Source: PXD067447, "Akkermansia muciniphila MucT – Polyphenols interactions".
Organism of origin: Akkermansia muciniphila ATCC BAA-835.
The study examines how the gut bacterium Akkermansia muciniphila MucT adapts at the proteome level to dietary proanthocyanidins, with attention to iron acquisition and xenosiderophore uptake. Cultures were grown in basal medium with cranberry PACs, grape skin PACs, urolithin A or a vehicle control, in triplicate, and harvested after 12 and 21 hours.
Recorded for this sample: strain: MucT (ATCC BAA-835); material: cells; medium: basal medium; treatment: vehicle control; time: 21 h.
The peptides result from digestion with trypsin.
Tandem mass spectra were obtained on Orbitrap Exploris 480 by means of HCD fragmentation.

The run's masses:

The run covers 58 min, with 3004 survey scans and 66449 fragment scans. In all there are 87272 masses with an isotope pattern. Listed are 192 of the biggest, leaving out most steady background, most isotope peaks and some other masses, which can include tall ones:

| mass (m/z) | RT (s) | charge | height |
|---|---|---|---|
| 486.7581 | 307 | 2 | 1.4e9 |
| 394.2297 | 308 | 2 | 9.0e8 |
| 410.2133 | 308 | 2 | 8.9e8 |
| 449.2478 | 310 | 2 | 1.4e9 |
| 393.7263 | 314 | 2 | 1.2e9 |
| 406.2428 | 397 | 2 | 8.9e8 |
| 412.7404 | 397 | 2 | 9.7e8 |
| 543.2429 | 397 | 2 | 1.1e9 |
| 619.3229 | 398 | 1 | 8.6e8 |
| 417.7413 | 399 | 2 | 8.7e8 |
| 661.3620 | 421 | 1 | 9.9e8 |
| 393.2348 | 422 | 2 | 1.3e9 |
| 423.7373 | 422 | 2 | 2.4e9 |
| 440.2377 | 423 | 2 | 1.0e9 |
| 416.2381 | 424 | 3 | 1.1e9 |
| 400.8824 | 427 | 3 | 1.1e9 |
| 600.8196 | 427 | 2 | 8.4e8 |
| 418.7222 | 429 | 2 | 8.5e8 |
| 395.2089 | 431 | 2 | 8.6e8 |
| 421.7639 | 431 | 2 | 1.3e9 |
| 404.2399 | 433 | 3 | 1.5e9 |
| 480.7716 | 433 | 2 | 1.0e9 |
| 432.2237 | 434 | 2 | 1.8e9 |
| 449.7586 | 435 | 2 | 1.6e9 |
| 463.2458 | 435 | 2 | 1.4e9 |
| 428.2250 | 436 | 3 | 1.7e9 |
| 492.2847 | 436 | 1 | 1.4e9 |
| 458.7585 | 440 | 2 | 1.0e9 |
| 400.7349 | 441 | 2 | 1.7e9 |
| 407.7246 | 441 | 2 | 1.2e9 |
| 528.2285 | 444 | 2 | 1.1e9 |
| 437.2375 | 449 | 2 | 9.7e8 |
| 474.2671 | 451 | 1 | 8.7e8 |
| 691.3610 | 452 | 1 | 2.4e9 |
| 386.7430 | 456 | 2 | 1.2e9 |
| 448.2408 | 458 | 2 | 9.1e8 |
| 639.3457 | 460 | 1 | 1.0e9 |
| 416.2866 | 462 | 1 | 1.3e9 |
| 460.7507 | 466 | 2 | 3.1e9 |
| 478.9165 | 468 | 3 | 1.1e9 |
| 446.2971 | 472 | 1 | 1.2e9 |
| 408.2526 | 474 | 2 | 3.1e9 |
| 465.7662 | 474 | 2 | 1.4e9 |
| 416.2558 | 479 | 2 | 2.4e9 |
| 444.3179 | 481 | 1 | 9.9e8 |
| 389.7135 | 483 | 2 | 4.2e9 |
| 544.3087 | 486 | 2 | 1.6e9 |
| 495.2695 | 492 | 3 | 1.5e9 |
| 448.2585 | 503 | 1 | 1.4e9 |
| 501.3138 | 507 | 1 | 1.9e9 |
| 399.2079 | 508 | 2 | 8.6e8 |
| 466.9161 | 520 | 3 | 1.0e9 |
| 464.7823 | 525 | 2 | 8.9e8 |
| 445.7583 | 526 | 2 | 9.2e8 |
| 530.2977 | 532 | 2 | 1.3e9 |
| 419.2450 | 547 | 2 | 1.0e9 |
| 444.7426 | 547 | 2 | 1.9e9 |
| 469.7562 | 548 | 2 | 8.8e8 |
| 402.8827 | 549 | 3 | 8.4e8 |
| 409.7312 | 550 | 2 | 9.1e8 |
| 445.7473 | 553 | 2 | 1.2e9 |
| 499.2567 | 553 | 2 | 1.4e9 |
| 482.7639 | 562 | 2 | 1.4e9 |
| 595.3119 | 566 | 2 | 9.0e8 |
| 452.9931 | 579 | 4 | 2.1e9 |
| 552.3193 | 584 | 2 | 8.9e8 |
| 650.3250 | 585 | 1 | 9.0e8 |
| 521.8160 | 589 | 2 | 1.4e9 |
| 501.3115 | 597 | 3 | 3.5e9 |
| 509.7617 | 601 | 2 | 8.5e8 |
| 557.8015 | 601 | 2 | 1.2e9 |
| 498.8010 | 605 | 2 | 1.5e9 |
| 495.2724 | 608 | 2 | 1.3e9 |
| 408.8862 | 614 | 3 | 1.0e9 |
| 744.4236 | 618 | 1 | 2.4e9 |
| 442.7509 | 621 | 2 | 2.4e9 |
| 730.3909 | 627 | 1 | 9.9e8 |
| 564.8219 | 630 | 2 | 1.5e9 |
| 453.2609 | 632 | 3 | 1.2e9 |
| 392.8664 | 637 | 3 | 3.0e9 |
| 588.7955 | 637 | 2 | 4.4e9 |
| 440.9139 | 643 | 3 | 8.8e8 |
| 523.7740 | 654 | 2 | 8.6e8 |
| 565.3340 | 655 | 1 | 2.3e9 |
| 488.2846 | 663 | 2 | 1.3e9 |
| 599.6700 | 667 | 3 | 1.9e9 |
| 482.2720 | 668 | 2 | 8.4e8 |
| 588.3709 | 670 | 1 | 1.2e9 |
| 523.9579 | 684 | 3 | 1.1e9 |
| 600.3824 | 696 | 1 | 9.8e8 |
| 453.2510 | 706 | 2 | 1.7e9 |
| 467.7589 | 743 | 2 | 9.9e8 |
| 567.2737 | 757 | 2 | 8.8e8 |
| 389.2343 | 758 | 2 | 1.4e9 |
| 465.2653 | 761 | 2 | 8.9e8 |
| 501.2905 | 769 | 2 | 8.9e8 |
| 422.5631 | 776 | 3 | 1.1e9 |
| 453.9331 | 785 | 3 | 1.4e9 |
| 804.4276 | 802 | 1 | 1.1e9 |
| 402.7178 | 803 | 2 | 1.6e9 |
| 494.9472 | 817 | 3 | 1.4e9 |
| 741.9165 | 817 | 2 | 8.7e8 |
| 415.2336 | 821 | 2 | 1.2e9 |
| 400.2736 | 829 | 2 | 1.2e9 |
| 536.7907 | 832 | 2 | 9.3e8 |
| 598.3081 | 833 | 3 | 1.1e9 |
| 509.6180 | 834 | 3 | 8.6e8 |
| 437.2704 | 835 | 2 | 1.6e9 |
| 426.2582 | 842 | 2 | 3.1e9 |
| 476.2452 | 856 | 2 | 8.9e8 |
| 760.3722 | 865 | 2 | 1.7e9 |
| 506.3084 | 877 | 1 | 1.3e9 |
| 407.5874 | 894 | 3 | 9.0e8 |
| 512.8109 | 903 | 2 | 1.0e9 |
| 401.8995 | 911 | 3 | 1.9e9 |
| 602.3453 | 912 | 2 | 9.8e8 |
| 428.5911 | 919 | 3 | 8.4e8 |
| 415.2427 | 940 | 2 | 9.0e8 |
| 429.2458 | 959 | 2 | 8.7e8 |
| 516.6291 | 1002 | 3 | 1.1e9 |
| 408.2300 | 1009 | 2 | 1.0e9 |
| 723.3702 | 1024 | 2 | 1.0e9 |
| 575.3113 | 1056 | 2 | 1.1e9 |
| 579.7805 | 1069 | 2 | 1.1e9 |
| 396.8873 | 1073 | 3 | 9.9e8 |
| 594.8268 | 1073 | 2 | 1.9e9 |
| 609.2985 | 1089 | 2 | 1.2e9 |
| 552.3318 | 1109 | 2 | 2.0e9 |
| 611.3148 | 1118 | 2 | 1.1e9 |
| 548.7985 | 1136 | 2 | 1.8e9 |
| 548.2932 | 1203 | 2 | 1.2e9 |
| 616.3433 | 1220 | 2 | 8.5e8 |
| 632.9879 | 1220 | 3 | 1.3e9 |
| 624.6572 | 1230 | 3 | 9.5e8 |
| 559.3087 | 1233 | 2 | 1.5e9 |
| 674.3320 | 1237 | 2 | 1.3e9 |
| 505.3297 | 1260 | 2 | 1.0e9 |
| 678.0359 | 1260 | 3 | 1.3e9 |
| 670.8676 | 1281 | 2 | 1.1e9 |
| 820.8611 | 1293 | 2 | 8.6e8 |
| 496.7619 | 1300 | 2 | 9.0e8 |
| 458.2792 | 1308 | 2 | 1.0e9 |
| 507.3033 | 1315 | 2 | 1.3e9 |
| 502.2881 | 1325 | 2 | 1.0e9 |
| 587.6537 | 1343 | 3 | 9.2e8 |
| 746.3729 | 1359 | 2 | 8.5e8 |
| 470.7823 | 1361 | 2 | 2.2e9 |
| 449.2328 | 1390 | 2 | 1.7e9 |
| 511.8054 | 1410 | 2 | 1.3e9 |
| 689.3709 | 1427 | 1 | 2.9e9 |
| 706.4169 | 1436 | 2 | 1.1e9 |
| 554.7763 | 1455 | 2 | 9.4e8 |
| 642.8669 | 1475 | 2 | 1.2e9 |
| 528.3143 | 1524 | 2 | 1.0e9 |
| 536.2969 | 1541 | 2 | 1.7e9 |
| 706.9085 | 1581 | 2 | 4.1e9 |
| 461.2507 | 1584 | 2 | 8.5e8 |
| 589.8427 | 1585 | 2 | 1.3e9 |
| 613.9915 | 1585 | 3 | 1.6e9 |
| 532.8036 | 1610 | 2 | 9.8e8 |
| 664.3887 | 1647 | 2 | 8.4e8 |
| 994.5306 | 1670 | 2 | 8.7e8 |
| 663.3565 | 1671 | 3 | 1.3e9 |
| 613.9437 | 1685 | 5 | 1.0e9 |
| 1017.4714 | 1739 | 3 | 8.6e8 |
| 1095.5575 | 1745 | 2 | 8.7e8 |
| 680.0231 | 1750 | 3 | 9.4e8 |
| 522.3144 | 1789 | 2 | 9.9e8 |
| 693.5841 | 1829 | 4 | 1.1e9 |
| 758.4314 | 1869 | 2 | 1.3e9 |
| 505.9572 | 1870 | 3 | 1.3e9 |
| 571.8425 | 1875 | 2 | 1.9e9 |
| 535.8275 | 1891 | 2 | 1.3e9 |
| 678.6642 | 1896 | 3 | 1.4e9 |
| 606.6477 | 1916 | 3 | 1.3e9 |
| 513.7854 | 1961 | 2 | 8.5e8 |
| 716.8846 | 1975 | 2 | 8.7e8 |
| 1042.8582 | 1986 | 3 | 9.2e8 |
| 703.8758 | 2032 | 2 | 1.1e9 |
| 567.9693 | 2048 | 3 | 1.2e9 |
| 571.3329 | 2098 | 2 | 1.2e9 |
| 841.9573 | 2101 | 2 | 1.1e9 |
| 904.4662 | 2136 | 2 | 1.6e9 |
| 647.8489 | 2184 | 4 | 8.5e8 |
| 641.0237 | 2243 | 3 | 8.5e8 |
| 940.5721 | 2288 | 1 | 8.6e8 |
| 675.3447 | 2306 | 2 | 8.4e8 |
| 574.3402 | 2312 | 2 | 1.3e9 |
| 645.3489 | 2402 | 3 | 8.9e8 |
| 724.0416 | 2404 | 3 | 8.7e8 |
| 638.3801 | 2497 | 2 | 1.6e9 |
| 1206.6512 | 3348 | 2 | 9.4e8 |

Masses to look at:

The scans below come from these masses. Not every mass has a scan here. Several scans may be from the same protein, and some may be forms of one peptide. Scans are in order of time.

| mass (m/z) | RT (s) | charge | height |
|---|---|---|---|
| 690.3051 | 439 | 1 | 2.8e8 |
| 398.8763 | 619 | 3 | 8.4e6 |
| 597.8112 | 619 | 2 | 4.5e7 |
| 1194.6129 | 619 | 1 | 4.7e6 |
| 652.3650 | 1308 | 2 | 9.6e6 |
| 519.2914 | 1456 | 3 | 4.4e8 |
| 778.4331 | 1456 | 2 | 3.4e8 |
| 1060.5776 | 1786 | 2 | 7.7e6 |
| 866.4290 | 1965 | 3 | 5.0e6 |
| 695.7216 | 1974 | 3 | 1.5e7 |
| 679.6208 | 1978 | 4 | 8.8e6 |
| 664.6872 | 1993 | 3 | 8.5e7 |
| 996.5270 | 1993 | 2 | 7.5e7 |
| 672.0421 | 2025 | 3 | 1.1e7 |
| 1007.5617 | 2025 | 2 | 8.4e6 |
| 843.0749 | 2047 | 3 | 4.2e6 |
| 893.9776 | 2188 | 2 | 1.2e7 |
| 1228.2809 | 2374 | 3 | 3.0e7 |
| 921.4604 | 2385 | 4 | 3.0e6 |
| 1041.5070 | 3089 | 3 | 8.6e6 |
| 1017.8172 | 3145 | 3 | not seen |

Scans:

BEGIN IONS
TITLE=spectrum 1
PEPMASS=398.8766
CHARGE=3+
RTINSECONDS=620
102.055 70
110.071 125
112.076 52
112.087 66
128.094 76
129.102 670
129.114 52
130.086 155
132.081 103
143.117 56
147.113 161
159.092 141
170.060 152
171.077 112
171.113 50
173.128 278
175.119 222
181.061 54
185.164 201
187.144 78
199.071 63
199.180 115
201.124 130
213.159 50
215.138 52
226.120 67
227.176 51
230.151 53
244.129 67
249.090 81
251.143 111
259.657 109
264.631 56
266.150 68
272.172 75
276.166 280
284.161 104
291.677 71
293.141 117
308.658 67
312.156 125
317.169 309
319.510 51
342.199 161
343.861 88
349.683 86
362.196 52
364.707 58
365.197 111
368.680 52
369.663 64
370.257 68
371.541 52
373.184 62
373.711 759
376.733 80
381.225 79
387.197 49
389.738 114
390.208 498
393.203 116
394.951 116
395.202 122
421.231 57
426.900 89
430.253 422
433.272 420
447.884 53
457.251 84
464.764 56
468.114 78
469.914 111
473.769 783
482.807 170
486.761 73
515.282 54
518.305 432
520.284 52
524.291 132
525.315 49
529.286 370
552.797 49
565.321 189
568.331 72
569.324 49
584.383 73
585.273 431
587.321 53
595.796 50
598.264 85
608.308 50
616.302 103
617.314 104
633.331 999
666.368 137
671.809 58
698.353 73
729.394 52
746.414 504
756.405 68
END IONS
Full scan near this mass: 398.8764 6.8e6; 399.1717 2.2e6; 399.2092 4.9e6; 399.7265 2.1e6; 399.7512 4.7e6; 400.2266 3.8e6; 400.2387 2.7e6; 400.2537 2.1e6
Possible identities:
1) M(ox)TSLIDKNTR (0.99)
Peak assignments: immonium R-17 at 112.087, immonium R at 129.114, internal-SL-28 at 173.128, y1 at 175.119, internal-LI-28 at 199.180, internal-SL at 201.124, internal-LI at 227.176, internal-DK at 244.129, b2 at 249.090, y4-17^2 at 251.143, y4^2 at 259.657, y2 at 276.166, y5-17^2 at 308.658, y5^2 at 317.169, internal-LID at 342.199, y6-18^2 at 364.707, y6-17^2 at 365.197, y3-17 at 373.184, y6^2 at 373.711, y3 at 390.208, parent-17^3 at 393.203, y7^2 at 430.253, y8-18^2 at 464.764, y8^2 at 473.769, y9-18^2 at 515.282, y4 at 518.305, y9^2 at 524.291, y5-17 at 616.302, y5 at 633.331, y6-17 at 729.394, y6 at 746.414

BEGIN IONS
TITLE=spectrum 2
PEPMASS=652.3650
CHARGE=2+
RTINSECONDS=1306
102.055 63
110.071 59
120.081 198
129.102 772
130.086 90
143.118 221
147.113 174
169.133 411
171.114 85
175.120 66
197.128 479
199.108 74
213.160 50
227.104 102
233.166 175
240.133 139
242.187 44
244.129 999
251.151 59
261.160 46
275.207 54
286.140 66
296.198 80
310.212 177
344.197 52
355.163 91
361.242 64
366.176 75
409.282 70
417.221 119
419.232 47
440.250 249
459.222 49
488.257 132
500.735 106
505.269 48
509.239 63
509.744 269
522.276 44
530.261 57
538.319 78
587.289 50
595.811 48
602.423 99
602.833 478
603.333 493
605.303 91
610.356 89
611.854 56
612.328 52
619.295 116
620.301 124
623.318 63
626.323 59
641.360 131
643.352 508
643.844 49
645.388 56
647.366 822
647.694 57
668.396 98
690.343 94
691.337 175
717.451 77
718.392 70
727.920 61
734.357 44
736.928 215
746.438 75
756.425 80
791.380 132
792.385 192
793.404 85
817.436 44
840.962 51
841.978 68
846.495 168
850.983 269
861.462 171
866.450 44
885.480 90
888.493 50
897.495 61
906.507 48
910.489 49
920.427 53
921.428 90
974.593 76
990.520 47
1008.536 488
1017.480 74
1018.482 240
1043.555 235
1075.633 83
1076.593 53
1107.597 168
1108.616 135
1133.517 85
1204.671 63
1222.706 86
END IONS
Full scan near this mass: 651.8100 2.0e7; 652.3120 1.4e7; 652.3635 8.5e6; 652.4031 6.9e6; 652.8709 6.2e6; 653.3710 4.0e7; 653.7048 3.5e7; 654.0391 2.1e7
Possible identities:
1) VPVFDTVAEAKK (0.99)
Peak assignments: immonium E at 102.055, immonium F at 120.081, y1-18 at 129.102, y1-17 at 130.086, y1 at 147.113, a2 at 169.133, b2 at 197.128, y2 at 275.207, b3 at 296.198, internal-PVF at 344.197, internal-PVFD at 459.222, y11^2 at 602.833, y11^2 M+1 at 603.333, parent-18^2 at 643.352, parent-17^2 at 643.844, y6 at 645.388, y7 at 746.438, y8 at 861.462, y9-18 at 990.520, y9 at 1008.536, y10 at 1107.597, y11 at 1204.671
Looks chimeric with: GIDPETAMAGANR (2+, m/z 651.81): b2 at 171.114, y1 at 175.120, b3 at 286.140, y4 at 417.221, y5 at 488.257, y6 at 619.295, y8 at 791.380, y9 at 920.427, y10 at 1017.480

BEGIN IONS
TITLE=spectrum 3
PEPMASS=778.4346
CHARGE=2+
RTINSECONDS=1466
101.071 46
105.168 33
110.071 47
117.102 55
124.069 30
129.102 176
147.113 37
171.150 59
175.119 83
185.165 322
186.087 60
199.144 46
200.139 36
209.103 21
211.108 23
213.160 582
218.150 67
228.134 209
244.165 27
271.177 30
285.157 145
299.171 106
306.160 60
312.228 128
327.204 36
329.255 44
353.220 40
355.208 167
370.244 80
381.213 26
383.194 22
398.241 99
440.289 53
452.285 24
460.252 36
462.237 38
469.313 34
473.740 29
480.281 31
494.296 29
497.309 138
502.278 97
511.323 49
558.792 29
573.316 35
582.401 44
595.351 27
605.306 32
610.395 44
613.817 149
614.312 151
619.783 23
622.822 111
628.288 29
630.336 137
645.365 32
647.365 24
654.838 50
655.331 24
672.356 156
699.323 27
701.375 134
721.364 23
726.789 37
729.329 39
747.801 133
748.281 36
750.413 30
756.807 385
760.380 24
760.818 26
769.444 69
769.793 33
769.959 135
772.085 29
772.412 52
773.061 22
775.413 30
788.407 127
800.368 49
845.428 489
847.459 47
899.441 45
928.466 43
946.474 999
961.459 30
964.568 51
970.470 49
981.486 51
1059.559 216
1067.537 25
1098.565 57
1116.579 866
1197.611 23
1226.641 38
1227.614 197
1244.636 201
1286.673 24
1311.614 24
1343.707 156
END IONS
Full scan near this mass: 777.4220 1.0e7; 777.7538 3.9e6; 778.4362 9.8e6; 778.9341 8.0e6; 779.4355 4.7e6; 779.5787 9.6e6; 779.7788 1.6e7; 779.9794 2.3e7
Possible identities:
1) LVVQGITGSAGAFHAK (0.99)
Peak assignments: immonium Q at 101.071, immonium H at 110.071, y1-18 at 129.102, y1 at 147.113, internal-VV-28 at 171.150, a2 at 185.165, internal-QG at 186.087, internal-VV at 199.144, y2-18 at 200.139, internal-HA at 209.103, b2 at 213.160, y2 at 218.150, internal-VQ at 228.134, internal-VQG at 285.157, internal-QGI at 299.171, b3 at 312.228, internal-VVQ at 327.204, y3 at 355.208, internal-VQGI at 398.241, b4 at 440.289, a5 at 469.313, y10^2 at 473.740, b5-17 at 480.281, b5 at 497.309, y4 at 502.278, y12^2 at 558.792, y5 at 573.316, a6 at 582.401, b6 at 610.395, y13-18^2 at 613.817, y13-17^2 at 614.312, y13^2 at 622.822, y6 at 630.336, y14^2 at 672.356, y7 at 701.375, y8 at 788.407, y9 at 845.428, y10-18 at 928.466, y10 at 946.474, y11 at 1059.559, y12-18 at 1098.565, y12 at 1116.579, y13-17 at 1227.614, y13 at 1244.636, y14 at 1343.707

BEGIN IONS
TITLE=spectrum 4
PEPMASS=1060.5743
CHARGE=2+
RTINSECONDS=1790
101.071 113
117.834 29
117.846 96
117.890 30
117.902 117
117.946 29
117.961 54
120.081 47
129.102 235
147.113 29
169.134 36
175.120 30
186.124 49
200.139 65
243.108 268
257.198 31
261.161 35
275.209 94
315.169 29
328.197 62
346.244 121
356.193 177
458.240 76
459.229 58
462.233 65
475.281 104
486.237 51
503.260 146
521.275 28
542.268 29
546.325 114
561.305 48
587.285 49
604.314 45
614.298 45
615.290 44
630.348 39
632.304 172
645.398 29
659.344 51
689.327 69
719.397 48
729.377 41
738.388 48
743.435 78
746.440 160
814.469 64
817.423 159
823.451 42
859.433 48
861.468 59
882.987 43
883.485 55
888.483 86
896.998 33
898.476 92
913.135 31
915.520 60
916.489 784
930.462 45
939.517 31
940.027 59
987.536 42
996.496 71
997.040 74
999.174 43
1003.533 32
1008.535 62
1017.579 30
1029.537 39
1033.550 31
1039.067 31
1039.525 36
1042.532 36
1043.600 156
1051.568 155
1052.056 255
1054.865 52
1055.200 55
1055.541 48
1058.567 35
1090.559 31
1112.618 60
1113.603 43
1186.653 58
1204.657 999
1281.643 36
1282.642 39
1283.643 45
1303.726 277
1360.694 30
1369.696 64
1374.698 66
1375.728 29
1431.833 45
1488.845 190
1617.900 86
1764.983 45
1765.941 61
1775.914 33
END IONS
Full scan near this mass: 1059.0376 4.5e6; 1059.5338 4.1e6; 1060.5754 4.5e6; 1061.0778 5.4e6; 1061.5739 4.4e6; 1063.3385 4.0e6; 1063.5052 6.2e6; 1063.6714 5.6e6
Relative to scan 2, the neutral mass is about 816.42 Da heavier. Recurring here: scan 2's y1, y2, y6, y7, y8, y9 and y11. Moved by the same mass: scan 2's b3 to 1112.618 (b11 here).
Possible identities:
1) GGQLFEGKVPVFDTVAEAKK (0.99)
Peak assignments: immonium Q at 101.071, immonium F at 120.081, y1-18 at 129.102, y1 at 147.113, internal-GK at 186.124, internal-AK at 200.139, b3 at 243.108, y2-18 at 257.198, internal-LF at 261.161, y2 at 275.209, internal-EGK at 315.169, a4 at 328.197, y3 at 346.244, b4 at 356.193, internal-FEGK at 462.233, y4 at 475.281, b5-17 at 486.237, b5 at 503.260, y5 at 546.325, a6 at 604.314, b6-18 at 614.298, b12^2 at 630.348, b6 at 632.304, y6 at 645.398, internal-PVFDTV at 659.344, b7 at 689.327, b14-18^2 at 729.377, b14^2 at 738.388, y7 at 746.440, b8 at 817.423, y8 at 861.468, y16^2 at 882.987, y16^2 M+1 at 883.485, b9-18 at 898.476, b9 at 916.489, y17^2 at 939.517, y17^2 M+1 at 940.027, b19^2 at 987.536, y9 at 1008.535, parent-18^2 at 1051.568, parent-17^2 at 1052.056, b11 at 1112.618, y11-18 at 1186.653, y11 at 1204.657, y12 at 1303.726, b13 at 1374.698, y13 at 1431.833, y14 at 1488.845, y15 at 1617.900

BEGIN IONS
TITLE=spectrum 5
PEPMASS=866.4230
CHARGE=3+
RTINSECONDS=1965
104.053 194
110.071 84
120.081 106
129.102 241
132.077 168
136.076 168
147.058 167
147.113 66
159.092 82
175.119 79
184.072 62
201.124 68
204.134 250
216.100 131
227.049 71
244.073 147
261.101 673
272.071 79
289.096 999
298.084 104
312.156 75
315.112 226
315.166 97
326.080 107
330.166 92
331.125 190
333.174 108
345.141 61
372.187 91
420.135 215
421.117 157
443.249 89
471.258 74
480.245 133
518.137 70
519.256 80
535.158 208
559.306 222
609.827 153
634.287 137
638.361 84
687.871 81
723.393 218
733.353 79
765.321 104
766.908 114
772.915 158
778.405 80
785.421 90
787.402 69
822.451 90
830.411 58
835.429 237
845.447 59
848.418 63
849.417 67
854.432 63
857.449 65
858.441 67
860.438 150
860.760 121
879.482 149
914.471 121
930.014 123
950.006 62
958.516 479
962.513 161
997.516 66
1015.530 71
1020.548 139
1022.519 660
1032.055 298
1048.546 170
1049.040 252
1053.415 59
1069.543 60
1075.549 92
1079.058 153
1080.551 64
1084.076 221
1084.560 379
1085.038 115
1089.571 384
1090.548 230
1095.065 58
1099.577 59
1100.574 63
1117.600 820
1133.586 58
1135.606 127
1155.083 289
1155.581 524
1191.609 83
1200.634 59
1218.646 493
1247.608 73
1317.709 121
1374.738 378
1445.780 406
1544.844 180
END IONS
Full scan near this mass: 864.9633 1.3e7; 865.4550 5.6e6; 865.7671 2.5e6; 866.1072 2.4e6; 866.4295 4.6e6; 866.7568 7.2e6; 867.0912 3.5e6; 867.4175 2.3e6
Possible identities:
1) NC(pam)MDFGTNVVAGVTPGKGGQLFEGK (0.75)
Peak assignments: immonium M at 104.053, immonium F at 120.081, y1-18 at 129.102, y1 at 147.113, internal-VT at 201.124, y2 at 204.134, internal-TN at 216.100, a2 at 261.101, b2-17 at 272.071, b2 at 289.096, y3-18 at 315.166, y3 at 333.174, internal-GTNV at 372.187, b3 at 420.135, y4 at 480.245, b4-17 at 518.137, b4 at 535.158, y11^2 at 559.306, y12^2 at 609.827, y14^2 at 687.871, y15^2 at 723.393, y16^2 at 772.915, y7 at 778.405, y17^2 at 822.451, y8 at 835.429, y18^2 at 879.482, y19^2 at 930.014, y20-17^2 at 950.006, y20^2 at 958.516, y10 at 1020.548, y21^2 at 1032.055, b9 at 1053.415, y22-18^2 at 1080.551, y22^2 at 1089.571, y11-18 at 1099.577, y11-17 at 1100.574, y11 at 1117.600, y23^2 at 1155.083, y23^2 M+1 at 1155.581, y12-18 at 1200.634, y12 at 1218.646, y13 at 1317.709, y14 at 1374.738, y15 at 1445.780, y16 at 1544.844

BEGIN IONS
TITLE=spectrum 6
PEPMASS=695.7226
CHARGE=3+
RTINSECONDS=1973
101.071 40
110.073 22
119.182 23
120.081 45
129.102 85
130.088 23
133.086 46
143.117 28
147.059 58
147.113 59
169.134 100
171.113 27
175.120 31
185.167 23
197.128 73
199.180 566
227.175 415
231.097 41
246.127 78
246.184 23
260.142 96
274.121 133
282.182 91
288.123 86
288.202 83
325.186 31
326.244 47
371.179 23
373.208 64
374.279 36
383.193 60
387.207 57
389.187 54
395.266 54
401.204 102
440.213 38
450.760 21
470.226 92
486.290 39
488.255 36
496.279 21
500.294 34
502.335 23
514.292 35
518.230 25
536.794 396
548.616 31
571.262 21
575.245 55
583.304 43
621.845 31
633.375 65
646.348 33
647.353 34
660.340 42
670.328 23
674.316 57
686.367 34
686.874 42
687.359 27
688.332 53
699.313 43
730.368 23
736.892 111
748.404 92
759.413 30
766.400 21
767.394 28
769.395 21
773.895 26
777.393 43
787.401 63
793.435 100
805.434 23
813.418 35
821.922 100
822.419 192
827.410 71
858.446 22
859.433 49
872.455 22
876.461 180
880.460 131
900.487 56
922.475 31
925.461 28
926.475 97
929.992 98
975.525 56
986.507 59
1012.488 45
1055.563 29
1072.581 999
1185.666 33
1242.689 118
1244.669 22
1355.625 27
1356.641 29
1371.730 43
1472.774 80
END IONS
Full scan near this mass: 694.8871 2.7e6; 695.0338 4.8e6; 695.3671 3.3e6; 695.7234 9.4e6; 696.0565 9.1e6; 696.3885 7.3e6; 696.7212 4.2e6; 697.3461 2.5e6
Possible identities:
1) LIVC(pam)ITEGIPVQDMQKVK (0.90)
Peak assignments: immonium Q at 101.071, y1-18 at 129.102, y1-17 at 130.088, internal-GI-28 at 143.117, y1 at 147.113, internal-PV-28 at 169.134, internal-GI at 171.113, internal-PV at 197.128, a2 at 199.180, b2 at 227.175, internal-TE at 231.097, internal-VC(pam)-28 at 246.127, y2 at 246.184, internal-VC(pam) at 274.121, internal-PVQ at 325.186, b3 at 326.244, y3 at 374.279, internal-IVC(pam) at 387.207, internal-C(pam)IT at 389.187, internal-ITEG at 401.204, internal-PVQD at 440.213, internal-VC(pam)IT at 488.255, b4 at 500.294, y4 at 502.335, internal-C(pam)ITE at 518.230, y9^2 at 536.794, y11^2 at 621.845, y5 at 633.375, y12^2 at 686.367, y12^2 M+1 at 686.874, internal-PVQDMQ at 699.313, y13^2 at 736.892, y6 at 748.404, y14^2 at 793.435, y7-18 at 858.446, y7-17 at 859.433, y7 at 876.461, y15^2 at 880.460, b8 at 900.487, y16^2 at 929.992, y8 at 975.525, y9-17 at 1055.563, y9 at 1072.581, y10 at 1185.666, y11 at 1242.689, y12 at 1371.730, y13 at 1472.774

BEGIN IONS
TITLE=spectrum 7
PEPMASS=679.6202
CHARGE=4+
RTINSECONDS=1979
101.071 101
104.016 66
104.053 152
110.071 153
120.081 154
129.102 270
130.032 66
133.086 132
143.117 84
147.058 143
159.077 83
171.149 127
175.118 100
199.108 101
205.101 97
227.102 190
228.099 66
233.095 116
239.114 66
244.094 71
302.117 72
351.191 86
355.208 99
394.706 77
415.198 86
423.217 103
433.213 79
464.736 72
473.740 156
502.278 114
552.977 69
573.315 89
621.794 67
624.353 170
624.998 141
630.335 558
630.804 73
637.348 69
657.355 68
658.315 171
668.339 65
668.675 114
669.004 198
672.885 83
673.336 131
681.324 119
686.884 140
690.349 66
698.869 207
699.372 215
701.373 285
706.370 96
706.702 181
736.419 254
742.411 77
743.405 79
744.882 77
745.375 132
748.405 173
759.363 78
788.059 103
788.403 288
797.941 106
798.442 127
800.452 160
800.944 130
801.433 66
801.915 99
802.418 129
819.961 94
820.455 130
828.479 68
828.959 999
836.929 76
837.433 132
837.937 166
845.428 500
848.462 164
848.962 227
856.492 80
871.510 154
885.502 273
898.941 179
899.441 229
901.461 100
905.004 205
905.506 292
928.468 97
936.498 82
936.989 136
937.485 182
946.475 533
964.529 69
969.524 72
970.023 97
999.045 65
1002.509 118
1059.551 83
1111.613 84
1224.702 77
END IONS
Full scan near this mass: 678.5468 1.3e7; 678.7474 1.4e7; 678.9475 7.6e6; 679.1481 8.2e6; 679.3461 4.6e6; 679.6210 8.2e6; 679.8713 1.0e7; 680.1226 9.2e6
Compared with scan 3, the neutral mass is about 1159.60 Da heavier. Shared peaks include that scan's y5, y6, y7, y8, y9, y10, y10^2 and y11.
Possible identities:
1) MTSLIDKNTRLVVQGITGSAGAFHAK (0.99)
Peak assignments: immonium Q at 101.071, immonium M at 104.053, immonium H at 110.071, immonium F at 120.081, y1-18 at 129.102, internal-TG at 159.077, a2 at 205.101, b2 at 233.095, b3-18 at 302.117, y7^2 at 351.191, y3 at 355.208, y8^2 at 394.706, b4-18 at 415.198, y9^2 at 423.217, b4 at 433.213, y10-18^2 at 464.736, y10^2 at 473.740, y4 at 502.278, b15^3 at 552.977, y5 at 573.315, b17^3 at 624.353, y6 at 630.335, b11^2 at 637.348, b12^2 at 686.884, y7 at 701.373, b13^2 at 736.419, y8 at 788.403, b14^2 at 800.452, b15-18^2 at 819.961, b15-17^2 at 820.455, b15^2 at 828.959, y9 at 845.428, y17^2 at 856.492, b16^2 at 885.502, y10-18 at 928.468, y10 at 946.475, b18^2 at 964.529, b19-18^2 at 999.045, y11 at 1059.551

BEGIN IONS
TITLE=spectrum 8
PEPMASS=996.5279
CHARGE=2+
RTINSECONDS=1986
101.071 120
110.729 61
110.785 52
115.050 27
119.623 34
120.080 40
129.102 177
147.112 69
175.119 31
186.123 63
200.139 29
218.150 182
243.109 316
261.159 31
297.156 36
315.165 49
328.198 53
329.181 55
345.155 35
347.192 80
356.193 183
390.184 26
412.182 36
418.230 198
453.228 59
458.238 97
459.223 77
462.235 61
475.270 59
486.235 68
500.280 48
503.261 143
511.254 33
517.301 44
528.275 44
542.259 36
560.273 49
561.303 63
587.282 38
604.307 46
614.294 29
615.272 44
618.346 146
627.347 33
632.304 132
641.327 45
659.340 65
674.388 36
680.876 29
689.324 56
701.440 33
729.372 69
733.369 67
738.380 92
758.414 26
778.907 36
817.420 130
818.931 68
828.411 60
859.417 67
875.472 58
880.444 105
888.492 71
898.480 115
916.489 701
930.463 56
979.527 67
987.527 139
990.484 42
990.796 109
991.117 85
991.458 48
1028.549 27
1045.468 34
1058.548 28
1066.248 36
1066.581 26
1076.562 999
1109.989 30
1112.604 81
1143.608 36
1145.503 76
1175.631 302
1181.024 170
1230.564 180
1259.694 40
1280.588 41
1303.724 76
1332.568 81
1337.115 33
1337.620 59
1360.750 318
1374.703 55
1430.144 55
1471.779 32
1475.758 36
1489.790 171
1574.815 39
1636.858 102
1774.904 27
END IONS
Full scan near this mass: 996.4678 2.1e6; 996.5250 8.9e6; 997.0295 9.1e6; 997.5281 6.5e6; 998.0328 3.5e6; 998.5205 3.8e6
Relative to scan 4, the neutral mass is about 128.09 Da lighter. Shared peaks include scan 4's b6, b7, b8, b9, b11, b13, b14^2 and y1. Shifted by that mass: that scan's y3 to 218.150 (y2 here), y4 to 347.192 (y3 here), y5 to 418.230 (y4 here), y6 to 517.301 (y5 here), y7 to 618.346 (y6 here).
Possible identities:
1) GGQLFEGKVPVFDTVAEAK (0.99)
Peak assignments: immonium Q at 101.071, b2 at 115.050, immonium F at 120.080, y1-18 at 129.102, y1 at 147.112, internal-GK at 186.123, y2-18 at 200.139, y2 at 218.150, b3 at 243.109, internal-LF at 261.159, internal-EGK-18 at 297.156, internal-EGK at 315.165, a4 at 328.198, y3-18 at 329.181, y3 at 347.192, b4 at 356.193, y4 at 418.230, internal-PVFD at 459.223, internal-FEGK at 462.235, b5-17 at 486.235, b5 at 503.261, y5 at 517.301, internal-PVFDT at 560.273, a6 at 604.307, b6-18 at 614.294, b6-17 at 615.272, y6 at 618.346, b6 at 632.304, internal-PVFDTV at 659.340, y13^2 at 680.876, b7 at 689.324, b14-18^2 at 729.372, y7 at 733.369, b14^2 at 738.380, b15-18^2 at 778.907, b8 at 817.420, y15^2 at 818.931, y16^2 at 875.472, y8 at 880.444, a9 at 888.492, b9-18 at 898.480, b9 at 916.489, parent-18^2 at 987.527, y10-18 at 1058.548, y10 at 1076.562, b11 at 1112.604, y11 at 1175.631, y12 at 1303.724, y13 at 1360.750, b13 at 1374.703, y14-18 at 1471.779, b14 at 1475.758, y14 at 1489.790, b15 at 1574.815, y15 at 1636.858, b17 at 1774.904

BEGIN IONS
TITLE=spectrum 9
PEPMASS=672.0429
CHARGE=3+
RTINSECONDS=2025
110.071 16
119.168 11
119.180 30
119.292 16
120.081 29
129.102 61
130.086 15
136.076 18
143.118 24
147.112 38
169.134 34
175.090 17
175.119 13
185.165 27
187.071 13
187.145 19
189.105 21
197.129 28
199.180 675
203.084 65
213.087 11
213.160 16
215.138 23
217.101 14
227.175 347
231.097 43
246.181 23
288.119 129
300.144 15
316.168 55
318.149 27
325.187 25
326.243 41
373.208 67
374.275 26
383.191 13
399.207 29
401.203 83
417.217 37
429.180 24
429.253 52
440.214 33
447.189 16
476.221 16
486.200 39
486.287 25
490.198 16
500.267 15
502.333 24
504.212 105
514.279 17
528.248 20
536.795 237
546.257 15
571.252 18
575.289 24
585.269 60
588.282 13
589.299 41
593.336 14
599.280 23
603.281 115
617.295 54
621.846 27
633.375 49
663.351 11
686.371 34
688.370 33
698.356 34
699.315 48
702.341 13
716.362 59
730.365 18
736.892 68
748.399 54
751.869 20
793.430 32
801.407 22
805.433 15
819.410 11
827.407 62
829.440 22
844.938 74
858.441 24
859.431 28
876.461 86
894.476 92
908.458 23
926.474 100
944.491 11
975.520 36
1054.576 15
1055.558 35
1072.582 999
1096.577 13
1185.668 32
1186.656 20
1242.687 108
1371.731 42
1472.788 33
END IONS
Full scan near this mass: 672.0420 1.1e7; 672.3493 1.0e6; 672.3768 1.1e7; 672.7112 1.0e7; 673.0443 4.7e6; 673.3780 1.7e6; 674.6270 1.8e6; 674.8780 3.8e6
Against scan 6, the neutral mass is about 71.04 Da lighter. The peaks in common include that scan's y10, y11, y11^2, y12, y12^2, y13, y13^2 and y14^2. Moved by the same mass, divided by the ion's charge: that scan's b4 to 429.253, b8 to 829.440, y15^2 to 844.938, y16^2 to 894.476.
Possible identities:
1) LIVCITEGIPVQDMQKVK (0.99)
Peak assignments: y1-18 at 129.102, y1-17 at 130.086, y1 at 147.112, internal-PV-28 at 169.134, internal-VC-28 at 175.090, internal-IV-28 at 185.165, internal-EG at 187.071, internal-IT-28 at 187.145, internal-CI-28 at 189.105, internal-PV at 197.129, a2 at 199.180, internal-VC at 203.084, internal-TE-18 at 213.087, internal-IV at 213.160, internal-IT at 215.138, internal-CI at 217.101, b2 at 227.175, internal-TE at 231.097, y2 at 246.181, internal-TEG at 288.119, internal-IVC at 316.168, internal-CIT at 318.149, internal-PVQ at 325.187, b3 at 326.243, y3 at 374.275, internal-ITEG at 401.203, internal-VCIT at 417.217, b4 at 429.253, internal-PVQD at 440.214, internal-CITE at 447.189, y4 at 502.333, y9^2 at 536.795, internal-PVQDM at 571.252, y10^2 at 593.336, y11^2 at 621.846, y5 at 633.375, y12^2 at 686.371, internal-PVQDMQ at 699.315, y13^2 at 736.892, y6 at 748.399, y14^2 at 793.430, b8 at 829.440, y15^2 at 844.938, y7-18 at 858.441, y7-17 at 859.431, y7 at 876.461, y16^2 at 894.476, y8 at 975.520, y9-18 at 1054.576, y9-17 at 1055.558, y9 at 1072.582, y10 at 1185.668, y11 at 1242.687, y12 at 1371.731, y13 at 1472.788

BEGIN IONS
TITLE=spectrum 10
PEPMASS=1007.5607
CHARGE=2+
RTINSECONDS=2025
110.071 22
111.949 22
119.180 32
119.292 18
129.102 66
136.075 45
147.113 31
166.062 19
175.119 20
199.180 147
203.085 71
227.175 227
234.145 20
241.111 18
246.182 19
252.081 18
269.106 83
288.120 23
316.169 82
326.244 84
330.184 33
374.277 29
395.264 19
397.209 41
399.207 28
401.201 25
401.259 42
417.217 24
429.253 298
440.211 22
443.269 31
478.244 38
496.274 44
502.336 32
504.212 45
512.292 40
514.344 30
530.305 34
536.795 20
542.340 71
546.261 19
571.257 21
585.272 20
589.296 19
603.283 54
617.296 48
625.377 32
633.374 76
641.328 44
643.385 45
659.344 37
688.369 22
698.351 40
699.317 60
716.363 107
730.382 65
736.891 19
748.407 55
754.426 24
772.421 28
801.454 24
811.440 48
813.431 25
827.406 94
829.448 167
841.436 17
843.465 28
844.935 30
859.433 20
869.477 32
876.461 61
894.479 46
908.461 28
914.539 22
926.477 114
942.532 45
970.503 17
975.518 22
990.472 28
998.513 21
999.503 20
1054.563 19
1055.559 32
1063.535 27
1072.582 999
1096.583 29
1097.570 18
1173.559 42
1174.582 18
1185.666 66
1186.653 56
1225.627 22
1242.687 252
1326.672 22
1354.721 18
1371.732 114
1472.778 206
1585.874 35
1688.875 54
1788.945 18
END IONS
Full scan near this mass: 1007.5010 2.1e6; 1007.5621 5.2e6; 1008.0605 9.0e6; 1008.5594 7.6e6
The same neutral mass as scan 9, at another charge and at about the same time. Recurring here: that scan's y9^2, y10, y11, y12, y13, y13^2, y15^2 and y16^2.
Possible identities:
1) LIVCITEGIPVQDMQKVK (0.99)
Peak assignments: y1-18 at 129.102, y1 at 147.113, a2 at 199.180, internal-VC at 203.085, b2 at 227.175, y2 at 246.182, internal-TEG at 288.120, internal-IVC at 316.169, b3 at 326.244, y3 at 374.277, internal-EGIP at 397.209, internal-ITEG at 401.201, a4 at 401.259, internal-VCIT at 417.217, b4 at 429.253, internal-PVQD at 440.211, y4 at 502.336, a5 at 514.344, y9^2 at 536.795, b5 at 542.340, internal-PVQDM at 571.257, b6-18 at 625.377, y5 at 633.374, b6 at 643.385, internal-PVQDMQ at 699.317, y13^2 at 736.891, y6 at 748.407, b7 at 772.421, a8 at 801.454, b8-18 at 811.440, b8 at 829.448, y15^2 at 844.935, y7-17 at 859.433, y7 at 876.461, y16^2 at 894.479, a9 at 914.539, b9 at 942.532, y9-18 at 1054.563, y9-17 at 1055.559, y9 at 1072.582, y10 at 1185.666, y11 at 1242.687, y12 at 1371.732, y13 at 1472.778, y14 at 1585.874, y15 at 1688.875

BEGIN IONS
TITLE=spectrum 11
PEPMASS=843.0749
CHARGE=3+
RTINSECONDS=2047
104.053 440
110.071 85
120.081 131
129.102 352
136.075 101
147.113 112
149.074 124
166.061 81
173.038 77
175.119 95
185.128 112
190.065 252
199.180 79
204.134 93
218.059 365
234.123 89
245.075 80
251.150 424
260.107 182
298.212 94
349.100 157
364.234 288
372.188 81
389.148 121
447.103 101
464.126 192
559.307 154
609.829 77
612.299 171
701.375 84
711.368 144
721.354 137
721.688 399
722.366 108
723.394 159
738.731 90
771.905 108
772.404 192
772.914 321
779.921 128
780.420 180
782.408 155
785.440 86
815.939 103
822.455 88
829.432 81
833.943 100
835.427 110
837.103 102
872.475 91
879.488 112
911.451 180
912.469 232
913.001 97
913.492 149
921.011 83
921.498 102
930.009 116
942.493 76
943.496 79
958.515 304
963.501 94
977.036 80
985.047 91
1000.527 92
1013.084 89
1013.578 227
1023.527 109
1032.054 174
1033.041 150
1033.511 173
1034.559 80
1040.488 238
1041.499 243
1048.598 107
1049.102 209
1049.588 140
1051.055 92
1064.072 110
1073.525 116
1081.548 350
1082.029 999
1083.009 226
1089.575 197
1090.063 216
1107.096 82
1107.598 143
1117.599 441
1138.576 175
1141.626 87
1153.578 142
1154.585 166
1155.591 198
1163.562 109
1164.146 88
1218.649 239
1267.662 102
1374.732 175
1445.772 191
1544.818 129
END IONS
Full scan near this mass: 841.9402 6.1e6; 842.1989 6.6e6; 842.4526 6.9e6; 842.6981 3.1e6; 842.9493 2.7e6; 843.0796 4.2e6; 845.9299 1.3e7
Possible identities:
1) NCMDFGTNVVAGVTPGKGGQLFEGK picked at isotope +1 (0.99)
Peak assignments: immonium M at 104.053, immonium F at 120.081, y1-18 at 129.102, y1 at 147.113, a2 at 190.065, y2 at 204.134, b2 at 218.059, b3 at 349.100, internal-GTNV at 372.188, b4-17 at 447.103, b4 at 464.126, y11^2 at 559.307, y12^2 at 609.829, y15^2 at 723.394, y16^2 at 772.914, y17^2 at 822.455, y8 at 835.427, y18^2 at 879.488, y19-18^2 at 921.011, y19-17^2 at 921.498, y19^2 at 930.009, y20^2 at 958.515, y21-17^2 at 1023.527, y21^2 at 1032.054, y22^2 at 1089.575, y11 at 1117.599, y12 at 1218.649, y14 at 1374.732, y15 at 1445.772, y16 at 1544.818

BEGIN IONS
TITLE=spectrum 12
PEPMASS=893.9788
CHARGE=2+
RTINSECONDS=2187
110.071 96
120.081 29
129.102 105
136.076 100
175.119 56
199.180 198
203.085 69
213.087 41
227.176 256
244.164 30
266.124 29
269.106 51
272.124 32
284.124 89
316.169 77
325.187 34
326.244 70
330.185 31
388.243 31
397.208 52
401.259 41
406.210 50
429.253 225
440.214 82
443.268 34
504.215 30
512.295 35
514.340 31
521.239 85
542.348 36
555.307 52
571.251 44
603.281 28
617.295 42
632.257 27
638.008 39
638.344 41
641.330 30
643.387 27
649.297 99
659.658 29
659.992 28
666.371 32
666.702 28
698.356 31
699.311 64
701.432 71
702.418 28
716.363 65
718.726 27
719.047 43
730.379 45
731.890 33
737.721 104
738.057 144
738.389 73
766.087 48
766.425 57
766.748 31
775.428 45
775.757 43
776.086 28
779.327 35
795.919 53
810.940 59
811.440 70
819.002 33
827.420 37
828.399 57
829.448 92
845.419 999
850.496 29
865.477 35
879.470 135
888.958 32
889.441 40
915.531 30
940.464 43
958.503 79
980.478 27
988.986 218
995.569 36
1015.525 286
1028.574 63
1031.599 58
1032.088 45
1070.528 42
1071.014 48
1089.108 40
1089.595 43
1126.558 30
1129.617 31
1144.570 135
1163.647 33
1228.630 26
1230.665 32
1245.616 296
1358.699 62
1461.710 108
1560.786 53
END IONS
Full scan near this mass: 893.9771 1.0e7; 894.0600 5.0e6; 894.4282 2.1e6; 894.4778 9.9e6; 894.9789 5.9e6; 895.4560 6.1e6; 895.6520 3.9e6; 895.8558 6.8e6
Against scan 10, the neutral mass is about 227.16 Da lighter. The peaks in common include that scan's b2, b3, b4, b6 and b8. Moved by the same mass: that scan's y5 to 406.210 (y3 here), y6 to 521.239 (y4 here), y7 to 649.297 (y5 here), y9 to 845.419 (y7 here), y10 to 958.503 (y8 here).
Possible identities:
1) LIVCITEGIPVQDMQK (0.99)
Peak assignments: y1-18 at 129.102, a2 at 199.180, internal-VC at 203.085, b2 at 227.176, internal-IVC at 316.169, internal-PVQ at 325.187, b3 at 326.244, internal-EGIP at 397.208, a4 at 401.259, y3 at 406.210, b4 at 429.253, internal-PVQD at 440.214, y4-17 at 504.215, y4 at 521.239, internal-PVQDM at 571.251, b6 at 643.387, y5 at 649.297, internal-PVQDMQ at 699.311, b8-18 at 811.440, y7-17 at 828.399, b8 at 829.448, y7 at 845.419, y8 at 958.503, y9 at 1015.525, y10-18 at 1126.558, y10 at 1144.570, y11 at 1245.616, y12 at 1358.699, y13 at 1461.710, y14 at 1560.786

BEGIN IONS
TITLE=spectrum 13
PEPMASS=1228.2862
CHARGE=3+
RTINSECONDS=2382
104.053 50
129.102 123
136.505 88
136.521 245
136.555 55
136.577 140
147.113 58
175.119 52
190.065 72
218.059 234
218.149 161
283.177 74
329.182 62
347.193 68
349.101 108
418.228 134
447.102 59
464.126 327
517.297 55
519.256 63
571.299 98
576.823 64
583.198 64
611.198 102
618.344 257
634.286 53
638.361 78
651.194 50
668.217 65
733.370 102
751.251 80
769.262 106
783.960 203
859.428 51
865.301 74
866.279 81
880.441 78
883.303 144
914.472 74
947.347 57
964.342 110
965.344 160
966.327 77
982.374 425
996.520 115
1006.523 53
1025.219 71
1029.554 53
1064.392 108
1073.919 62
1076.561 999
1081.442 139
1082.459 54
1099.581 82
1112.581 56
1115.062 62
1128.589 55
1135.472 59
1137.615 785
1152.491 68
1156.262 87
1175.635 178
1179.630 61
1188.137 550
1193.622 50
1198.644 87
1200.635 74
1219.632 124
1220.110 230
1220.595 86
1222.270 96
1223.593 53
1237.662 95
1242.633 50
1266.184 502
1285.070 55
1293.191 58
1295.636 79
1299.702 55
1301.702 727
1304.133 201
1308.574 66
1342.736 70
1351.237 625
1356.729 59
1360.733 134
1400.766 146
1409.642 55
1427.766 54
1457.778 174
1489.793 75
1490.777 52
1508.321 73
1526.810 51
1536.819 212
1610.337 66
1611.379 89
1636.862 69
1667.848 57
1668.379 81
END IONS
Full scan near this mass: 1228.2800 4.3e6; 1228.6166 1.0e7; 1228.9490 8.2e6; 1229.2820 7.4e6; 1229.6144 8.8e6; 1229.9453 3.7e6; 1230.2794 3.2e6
Compared with scan 8, this peptide measures about 1690.80 Da heavier. The peaks in common include that scan's y6, y7, y8, y10, y11, y13, y14 and y15.
Possible identities:
1) NCMDFGTNVVAGVTPGKGGQLFEGKVPVFDTVAEAK (0.99)
Peak assignments: immonium M at 104.053, y1-18 at 129.102, y1 at 147.113, a2 at 190.065, b2 at 218.059, y2 at 218.149, internal-PGK at 283.177, y3-18 at 329.182, y3 at 347.193, b3 at 349.101, y4 at 418.228, b4-17 at 447.102, b4 at 464.126, y5 at 517.297, a5 at 583.198, b5 at 611.198, y6 at 618.344, b6-17 at 651.194, b6 at 668.217, y7 at 733.370, b7-18 at 751.251, b7 at 769.262, b8-18 at 865.301, b8-17 at 866.279, y8 at 880.441, b8 at 883.303, b9-17 at 965.344, b9 at 982.374, y19^2 at 996.520, y10 at 1076.561, b10 at 1081.442, y22-18^2 at 1128.589, b11-17 at 1135.472, y22^2 at 1137.615, b11 at 1152.491, y11 at 1175.635, y23-17^2 at 1179.630, y23^2 at 1188.137, parent-18^3 at 1222.270, y24^2 at 1237.662, y25^2 at 1266.184, y26-17^2 at 1293.191, b26-17^2 at 1295.636, y26^2 at 1301.702, b26^2 at 1304.133, b13 at 1308.574, y13-18 at 1342.736, y27^2 at 1351.237, y13 at 1360.733, y28^2 at 1400.766, b14 at 1409.642, y29^2 at 1457.778, y14 at 1489.793, y30^2 at 1508.321, y31^2 at 1536.819, y32^2 at 1610.337, y15 at 1636.862, y33^2 at 1667.848

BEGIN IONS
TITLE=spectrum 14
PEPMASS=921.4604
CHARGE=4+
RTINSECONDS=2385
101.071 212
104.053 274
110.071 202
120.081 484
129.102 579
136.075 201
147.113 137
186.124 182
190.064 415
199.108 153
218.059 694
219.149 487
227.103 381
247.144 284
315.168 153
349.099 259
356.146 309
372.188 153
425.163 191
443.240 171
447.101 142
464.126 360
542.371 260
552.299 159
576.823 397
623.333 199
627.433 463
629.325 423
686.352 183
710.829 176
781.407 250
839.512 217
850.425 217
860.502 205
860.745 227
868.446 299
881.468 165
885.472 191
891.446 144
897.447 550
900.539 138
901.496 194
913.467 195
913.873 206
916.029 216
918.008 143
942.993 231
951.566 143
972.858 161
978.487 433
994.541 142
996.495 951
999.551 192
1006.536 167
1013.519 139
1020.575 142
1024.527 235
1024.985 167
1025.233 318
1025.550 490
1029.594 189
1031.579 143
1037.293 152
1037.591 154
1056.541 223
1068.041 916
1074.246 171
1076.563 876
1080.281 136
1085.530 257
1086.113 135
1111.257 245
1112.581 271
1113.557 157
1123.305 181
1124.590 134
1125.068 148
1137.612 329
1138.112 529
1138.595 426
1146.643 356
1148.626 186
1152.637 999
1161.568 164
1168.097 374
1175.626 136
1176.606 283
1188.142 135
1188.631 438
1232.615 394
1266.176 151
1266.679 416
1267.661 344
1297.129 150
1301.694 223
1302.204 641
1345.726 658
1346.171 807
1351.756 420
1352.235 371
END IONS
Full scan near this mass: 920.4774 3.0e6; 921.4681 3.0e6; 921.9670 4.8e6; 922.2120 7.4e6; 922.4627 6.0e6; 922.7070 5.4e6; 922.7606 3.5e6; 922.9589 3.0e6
The same neutral mass as scan 13, in a different charge state and at about the same time. The peaks in common include that scan's b4, y1, y10, y11, y22^2, y23^2, y25^2 and y26^2.
Possible identities:
1) NCMDFGTNVVAGVTPGKGGQLFEGKVPVFDTVAEAK (0.90)
Peak assignments: immonium Q at 101.071, immonium M at 104.053, immonium F at 120.081, y1-18 at 129.102, y1 at 147.113, a2 at 190.064, b2 at 218.059, b3 at 349.099, b4-17 at 447.101, b4 at 464.126, y10 at 1076.563, y22^2 at 1137.612, y22^2 M+1 at 1138.112, y11 at 1175.626, y23^2 at 1188.142, y25^2 at 1266.176, y25^2 M+1 at 1266.679, y26^2 at 1301.694, y26^2 M+1 at 1302.204
Looks chimeric with: LGMHLAGTSQPEESISYFDEILDPSEPDPVRKK (4+, m/z 922.21): b5 at 552.299, b6 at 623.333, y5 at 627.433, y7 at 839.512, b10 at 996.495, y10 at 1152.637, y11 at 1267.661

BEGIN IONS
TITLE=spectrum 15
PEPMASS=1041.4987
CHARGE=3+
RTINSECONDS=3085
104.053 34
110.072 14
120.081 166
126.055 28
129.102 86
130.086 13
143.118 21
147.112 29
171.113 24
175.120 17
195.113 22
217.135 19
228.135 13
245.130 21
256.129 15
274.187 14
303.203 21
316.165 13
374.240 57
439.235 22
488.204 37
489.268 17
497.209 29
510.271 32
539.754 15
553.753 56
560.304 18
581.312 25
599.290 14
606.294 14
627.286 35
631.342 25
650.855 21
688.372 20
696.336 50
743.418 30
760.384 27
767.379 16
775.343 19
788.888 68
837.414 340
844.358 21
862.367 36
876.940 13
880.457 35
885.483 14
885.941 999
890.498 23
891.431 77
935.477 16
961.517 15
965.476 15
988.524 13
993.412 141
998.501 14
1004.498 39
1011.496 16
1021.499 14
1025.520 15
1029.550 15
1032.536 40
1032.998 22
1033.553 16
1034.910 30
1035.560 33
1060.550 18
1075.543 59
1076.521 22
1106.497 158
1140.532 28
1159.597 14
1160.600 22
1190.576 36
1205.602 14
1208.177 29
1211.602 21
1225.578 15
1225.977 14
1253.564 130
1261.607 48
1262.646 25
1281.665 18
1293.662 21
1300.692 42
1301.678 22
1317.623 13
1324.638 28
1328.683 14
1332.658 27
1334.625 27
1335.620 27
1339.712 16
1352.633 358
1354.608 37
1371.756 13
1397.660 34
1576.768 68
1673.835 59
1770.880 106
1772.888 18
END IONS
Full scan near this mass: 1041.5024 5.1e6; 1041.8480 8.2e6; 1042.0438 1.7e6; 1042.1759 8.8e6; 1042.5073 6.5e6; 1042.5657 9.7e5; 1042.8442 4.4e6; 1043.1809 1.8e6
Possible identities:
1) KATDC(pam)NASMIFVPPPFAADAIMEAADAGVK (0.35)
Peak assignments: immonium M at 104.053, immonium F at 120.081, y1-18 at 129.102, y1-17 at 130.086, y1 at 147.112, internal-PP at 195.113, internal-MI-28 at 217.135, internal-AGV at 228.135, internal-MI at 245.130, y3 at 303.203, internal-PFA at 316.165, y4 at 374.240, internal-PPPF at 439.235, b9-18^2 at 488.204, y5 at 489.268, b9^2 at 497.209, internal-PPPFA at 510.271, b10^2 at 553.753, y6 at 560.304, internal-PPPFAA at 581.312, b11^2 at 627.286, y7 at 631.342, y8 at 760.384, b7 at 775.343, y16^2 at 788.888, y17^2 at 837.414, b8-18 at 844.358, b8 at 862.367, y18-18^2 at 876.940, y18^2 at 885.941, y9 at 891.431, y19^2 at 935.477, b9 at 993.412, y11 at 1075.543, b10 at 1106.497, y12 at 1190.576, a11 at 1225.578, b11 at 1253.564, y13 at 1261.607, b25^2 at 1317.623, a12 at 1324.638, y14 at 1332.658, b12-18 at 1334.625, b12-17 at 1335.620, b12 at 1352.633, y16 at 1576.768, y17 at 1673.835, y18 at 1770.880

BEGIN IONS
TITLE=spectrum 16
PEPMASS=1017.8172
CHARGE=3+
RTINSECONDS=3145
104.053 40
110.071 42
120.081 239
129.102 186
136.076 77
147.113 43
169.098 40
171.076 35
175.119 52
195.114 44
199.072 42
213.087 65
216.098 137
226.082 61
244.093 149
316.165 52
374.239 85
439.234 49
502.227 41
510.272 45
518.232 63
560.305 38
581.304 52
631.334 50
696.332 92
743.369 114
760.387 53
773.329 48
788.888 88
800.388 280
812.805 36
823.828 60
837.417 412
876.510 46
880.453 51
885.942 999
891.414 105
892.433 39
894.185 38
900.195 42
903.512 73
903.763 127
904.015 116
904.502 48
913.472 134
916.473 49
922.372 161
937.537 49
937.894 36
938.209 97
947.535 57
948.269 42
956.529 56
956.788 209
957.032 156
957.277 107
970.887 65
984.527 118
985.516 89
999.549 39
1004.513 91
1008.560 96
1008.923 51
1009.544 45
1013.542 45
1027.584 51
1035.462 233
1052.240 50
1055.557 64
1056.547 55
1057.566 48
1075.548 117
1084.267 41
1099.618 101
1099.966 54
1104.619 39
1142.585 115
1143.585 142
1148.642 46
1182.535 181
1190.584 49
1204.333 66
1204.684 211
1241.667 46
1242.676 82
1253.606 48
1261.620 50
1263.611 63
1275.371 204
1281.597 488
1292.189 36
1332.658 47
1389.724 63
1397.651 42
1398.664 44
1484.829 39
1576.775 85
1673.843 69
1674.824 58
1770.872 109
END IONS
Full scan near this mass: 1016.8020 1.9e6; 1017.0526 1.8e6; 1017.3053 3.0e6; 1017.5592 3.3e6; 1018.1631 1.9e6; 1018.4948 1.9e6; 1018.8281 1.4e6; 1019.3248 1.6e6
Possible identities:
1) KATDCNASMIFVPPPFAADAIMEAADAGVK (0.90)
Peak assignments: immonium M at 104.053, immonium F at 120.081, y1-18 at 129.102, y1 at 147.113, internal-PP at 195.114, internal-PFA at 316.165, y4 at 374.239, internal-PPPF at 439.234, internal-PFAAD at 502.227, internal-PPPFA at 510.272, b10^2 at 518.232, y6 at 560.305, y7 at 631.334, y8-17 at 743.369, y8 at 760.387, b8-18 at 773.329, y16^2 at 788.888, y17^2 at 837.417, y18^2 at 885.942, y9 at 891.414, b9 at 922.372, y10 at 1004.513, b10 at 1035.462, y21-18^2 at 1056.547, y11 at 1075.548, b11 at 1182.535, y12 at 1190.584, a12 at 1253.606, y13 at 1261.620, b12 at 1281.597, y14 at 1332.658, y16 at 1576.775, y17 at 1673.843, y18 at 1770.872
Looks chimeric with: NEPDPAFSLKPVAARLSELLGKDVKFVSAAIGPEAEAAR (4+, m/z 1016.80): y1 at 175.119, b2 at 244.093, y8 at 800.388, y9 at 913.472, y11 at 1055.557, y12 at 1142.585

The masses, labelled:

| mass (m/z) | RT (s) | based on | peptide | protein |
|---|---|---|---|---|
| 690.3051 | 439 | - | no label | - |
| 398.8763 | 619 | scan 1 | M(ox)TSLIDKNTR | sucD |
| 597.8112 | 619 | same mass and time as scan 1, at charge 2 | M(ox)TSLIDKNTR | sucD |
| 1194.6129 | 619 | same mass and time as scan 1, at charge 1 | M(ox)TSLIDKNTR | sucD |
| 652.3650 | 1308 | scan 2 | VPVFDTVAEAKK | sucD |
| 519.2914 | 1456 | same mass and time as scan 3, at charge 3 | LVVQGITGSAGAFHAK | sucD |
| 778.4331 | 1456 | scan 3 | LVVQGITGSAGAFHAK | sucD |
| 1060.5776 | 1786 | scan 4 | GGQLFEGKVPVFDTVAEAKK | sucD |
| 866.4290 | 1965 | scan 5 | NC(pam)MDFGTNVVAGVTPGKGGQLFEGK (uncertain) | sucD, if the peptide is right |
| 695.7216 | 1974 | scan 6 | LIVC(pam)ITEGIPVQDMQKVK | sucD |
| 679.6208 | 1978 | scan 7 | MTSLIDKNTRLVVQGITGSAGAFHAK | sucD |
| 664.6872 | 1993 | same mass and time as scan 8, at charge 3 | GGQLFEGKVPVFDTVAEAK | sucD |
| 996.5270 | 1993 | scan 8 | GGQLFEGKVPVFDTVAEAK | sucD |
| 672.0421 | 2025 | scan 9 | LIVCITEGIPVQDMQKVK | sucD |
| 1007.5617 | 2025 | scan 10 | LIVCITEGIPVQDMQKVK | sucD |
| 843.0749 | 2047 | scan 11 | NCMDFGTNVVAGVTPGKGGQLFEGK picked at isotope +1 | sucD |
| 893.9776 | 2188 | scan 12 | LIVCITEGIPVQDMQK | sucD |
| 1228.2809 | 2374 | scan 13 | NCMDFGTNVVAGVTPGKGGQLFEGKVPVFDTVAEAK | sucD |
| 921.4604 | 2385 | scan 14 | NCMDFGTNVVAGVTPGKGGQLFEGKVPVFDTVAEAK | sucD |
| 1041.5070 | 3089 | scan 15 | KATDC(pam)NASMIFVPPPFAADAIMEAADAGVK (only a guess) | sucD, if the peptide is right |
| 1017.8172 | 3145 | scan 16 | KATDCNASMIFVPPPFAADAIMEAADAGVK | sucD |

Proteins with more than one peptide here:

- Scans 1, 2, 3, 4, 6, 7, 8, 9, 10, 11, 12, 13, 14 and 16: 11 peptides of Succinate--CoA ligase [ADP-forming] subunit alpha (sucD, B2UMH4). These scans cover residues 1-110 of its 295 residues. Scans 5 and 15 may belong here too.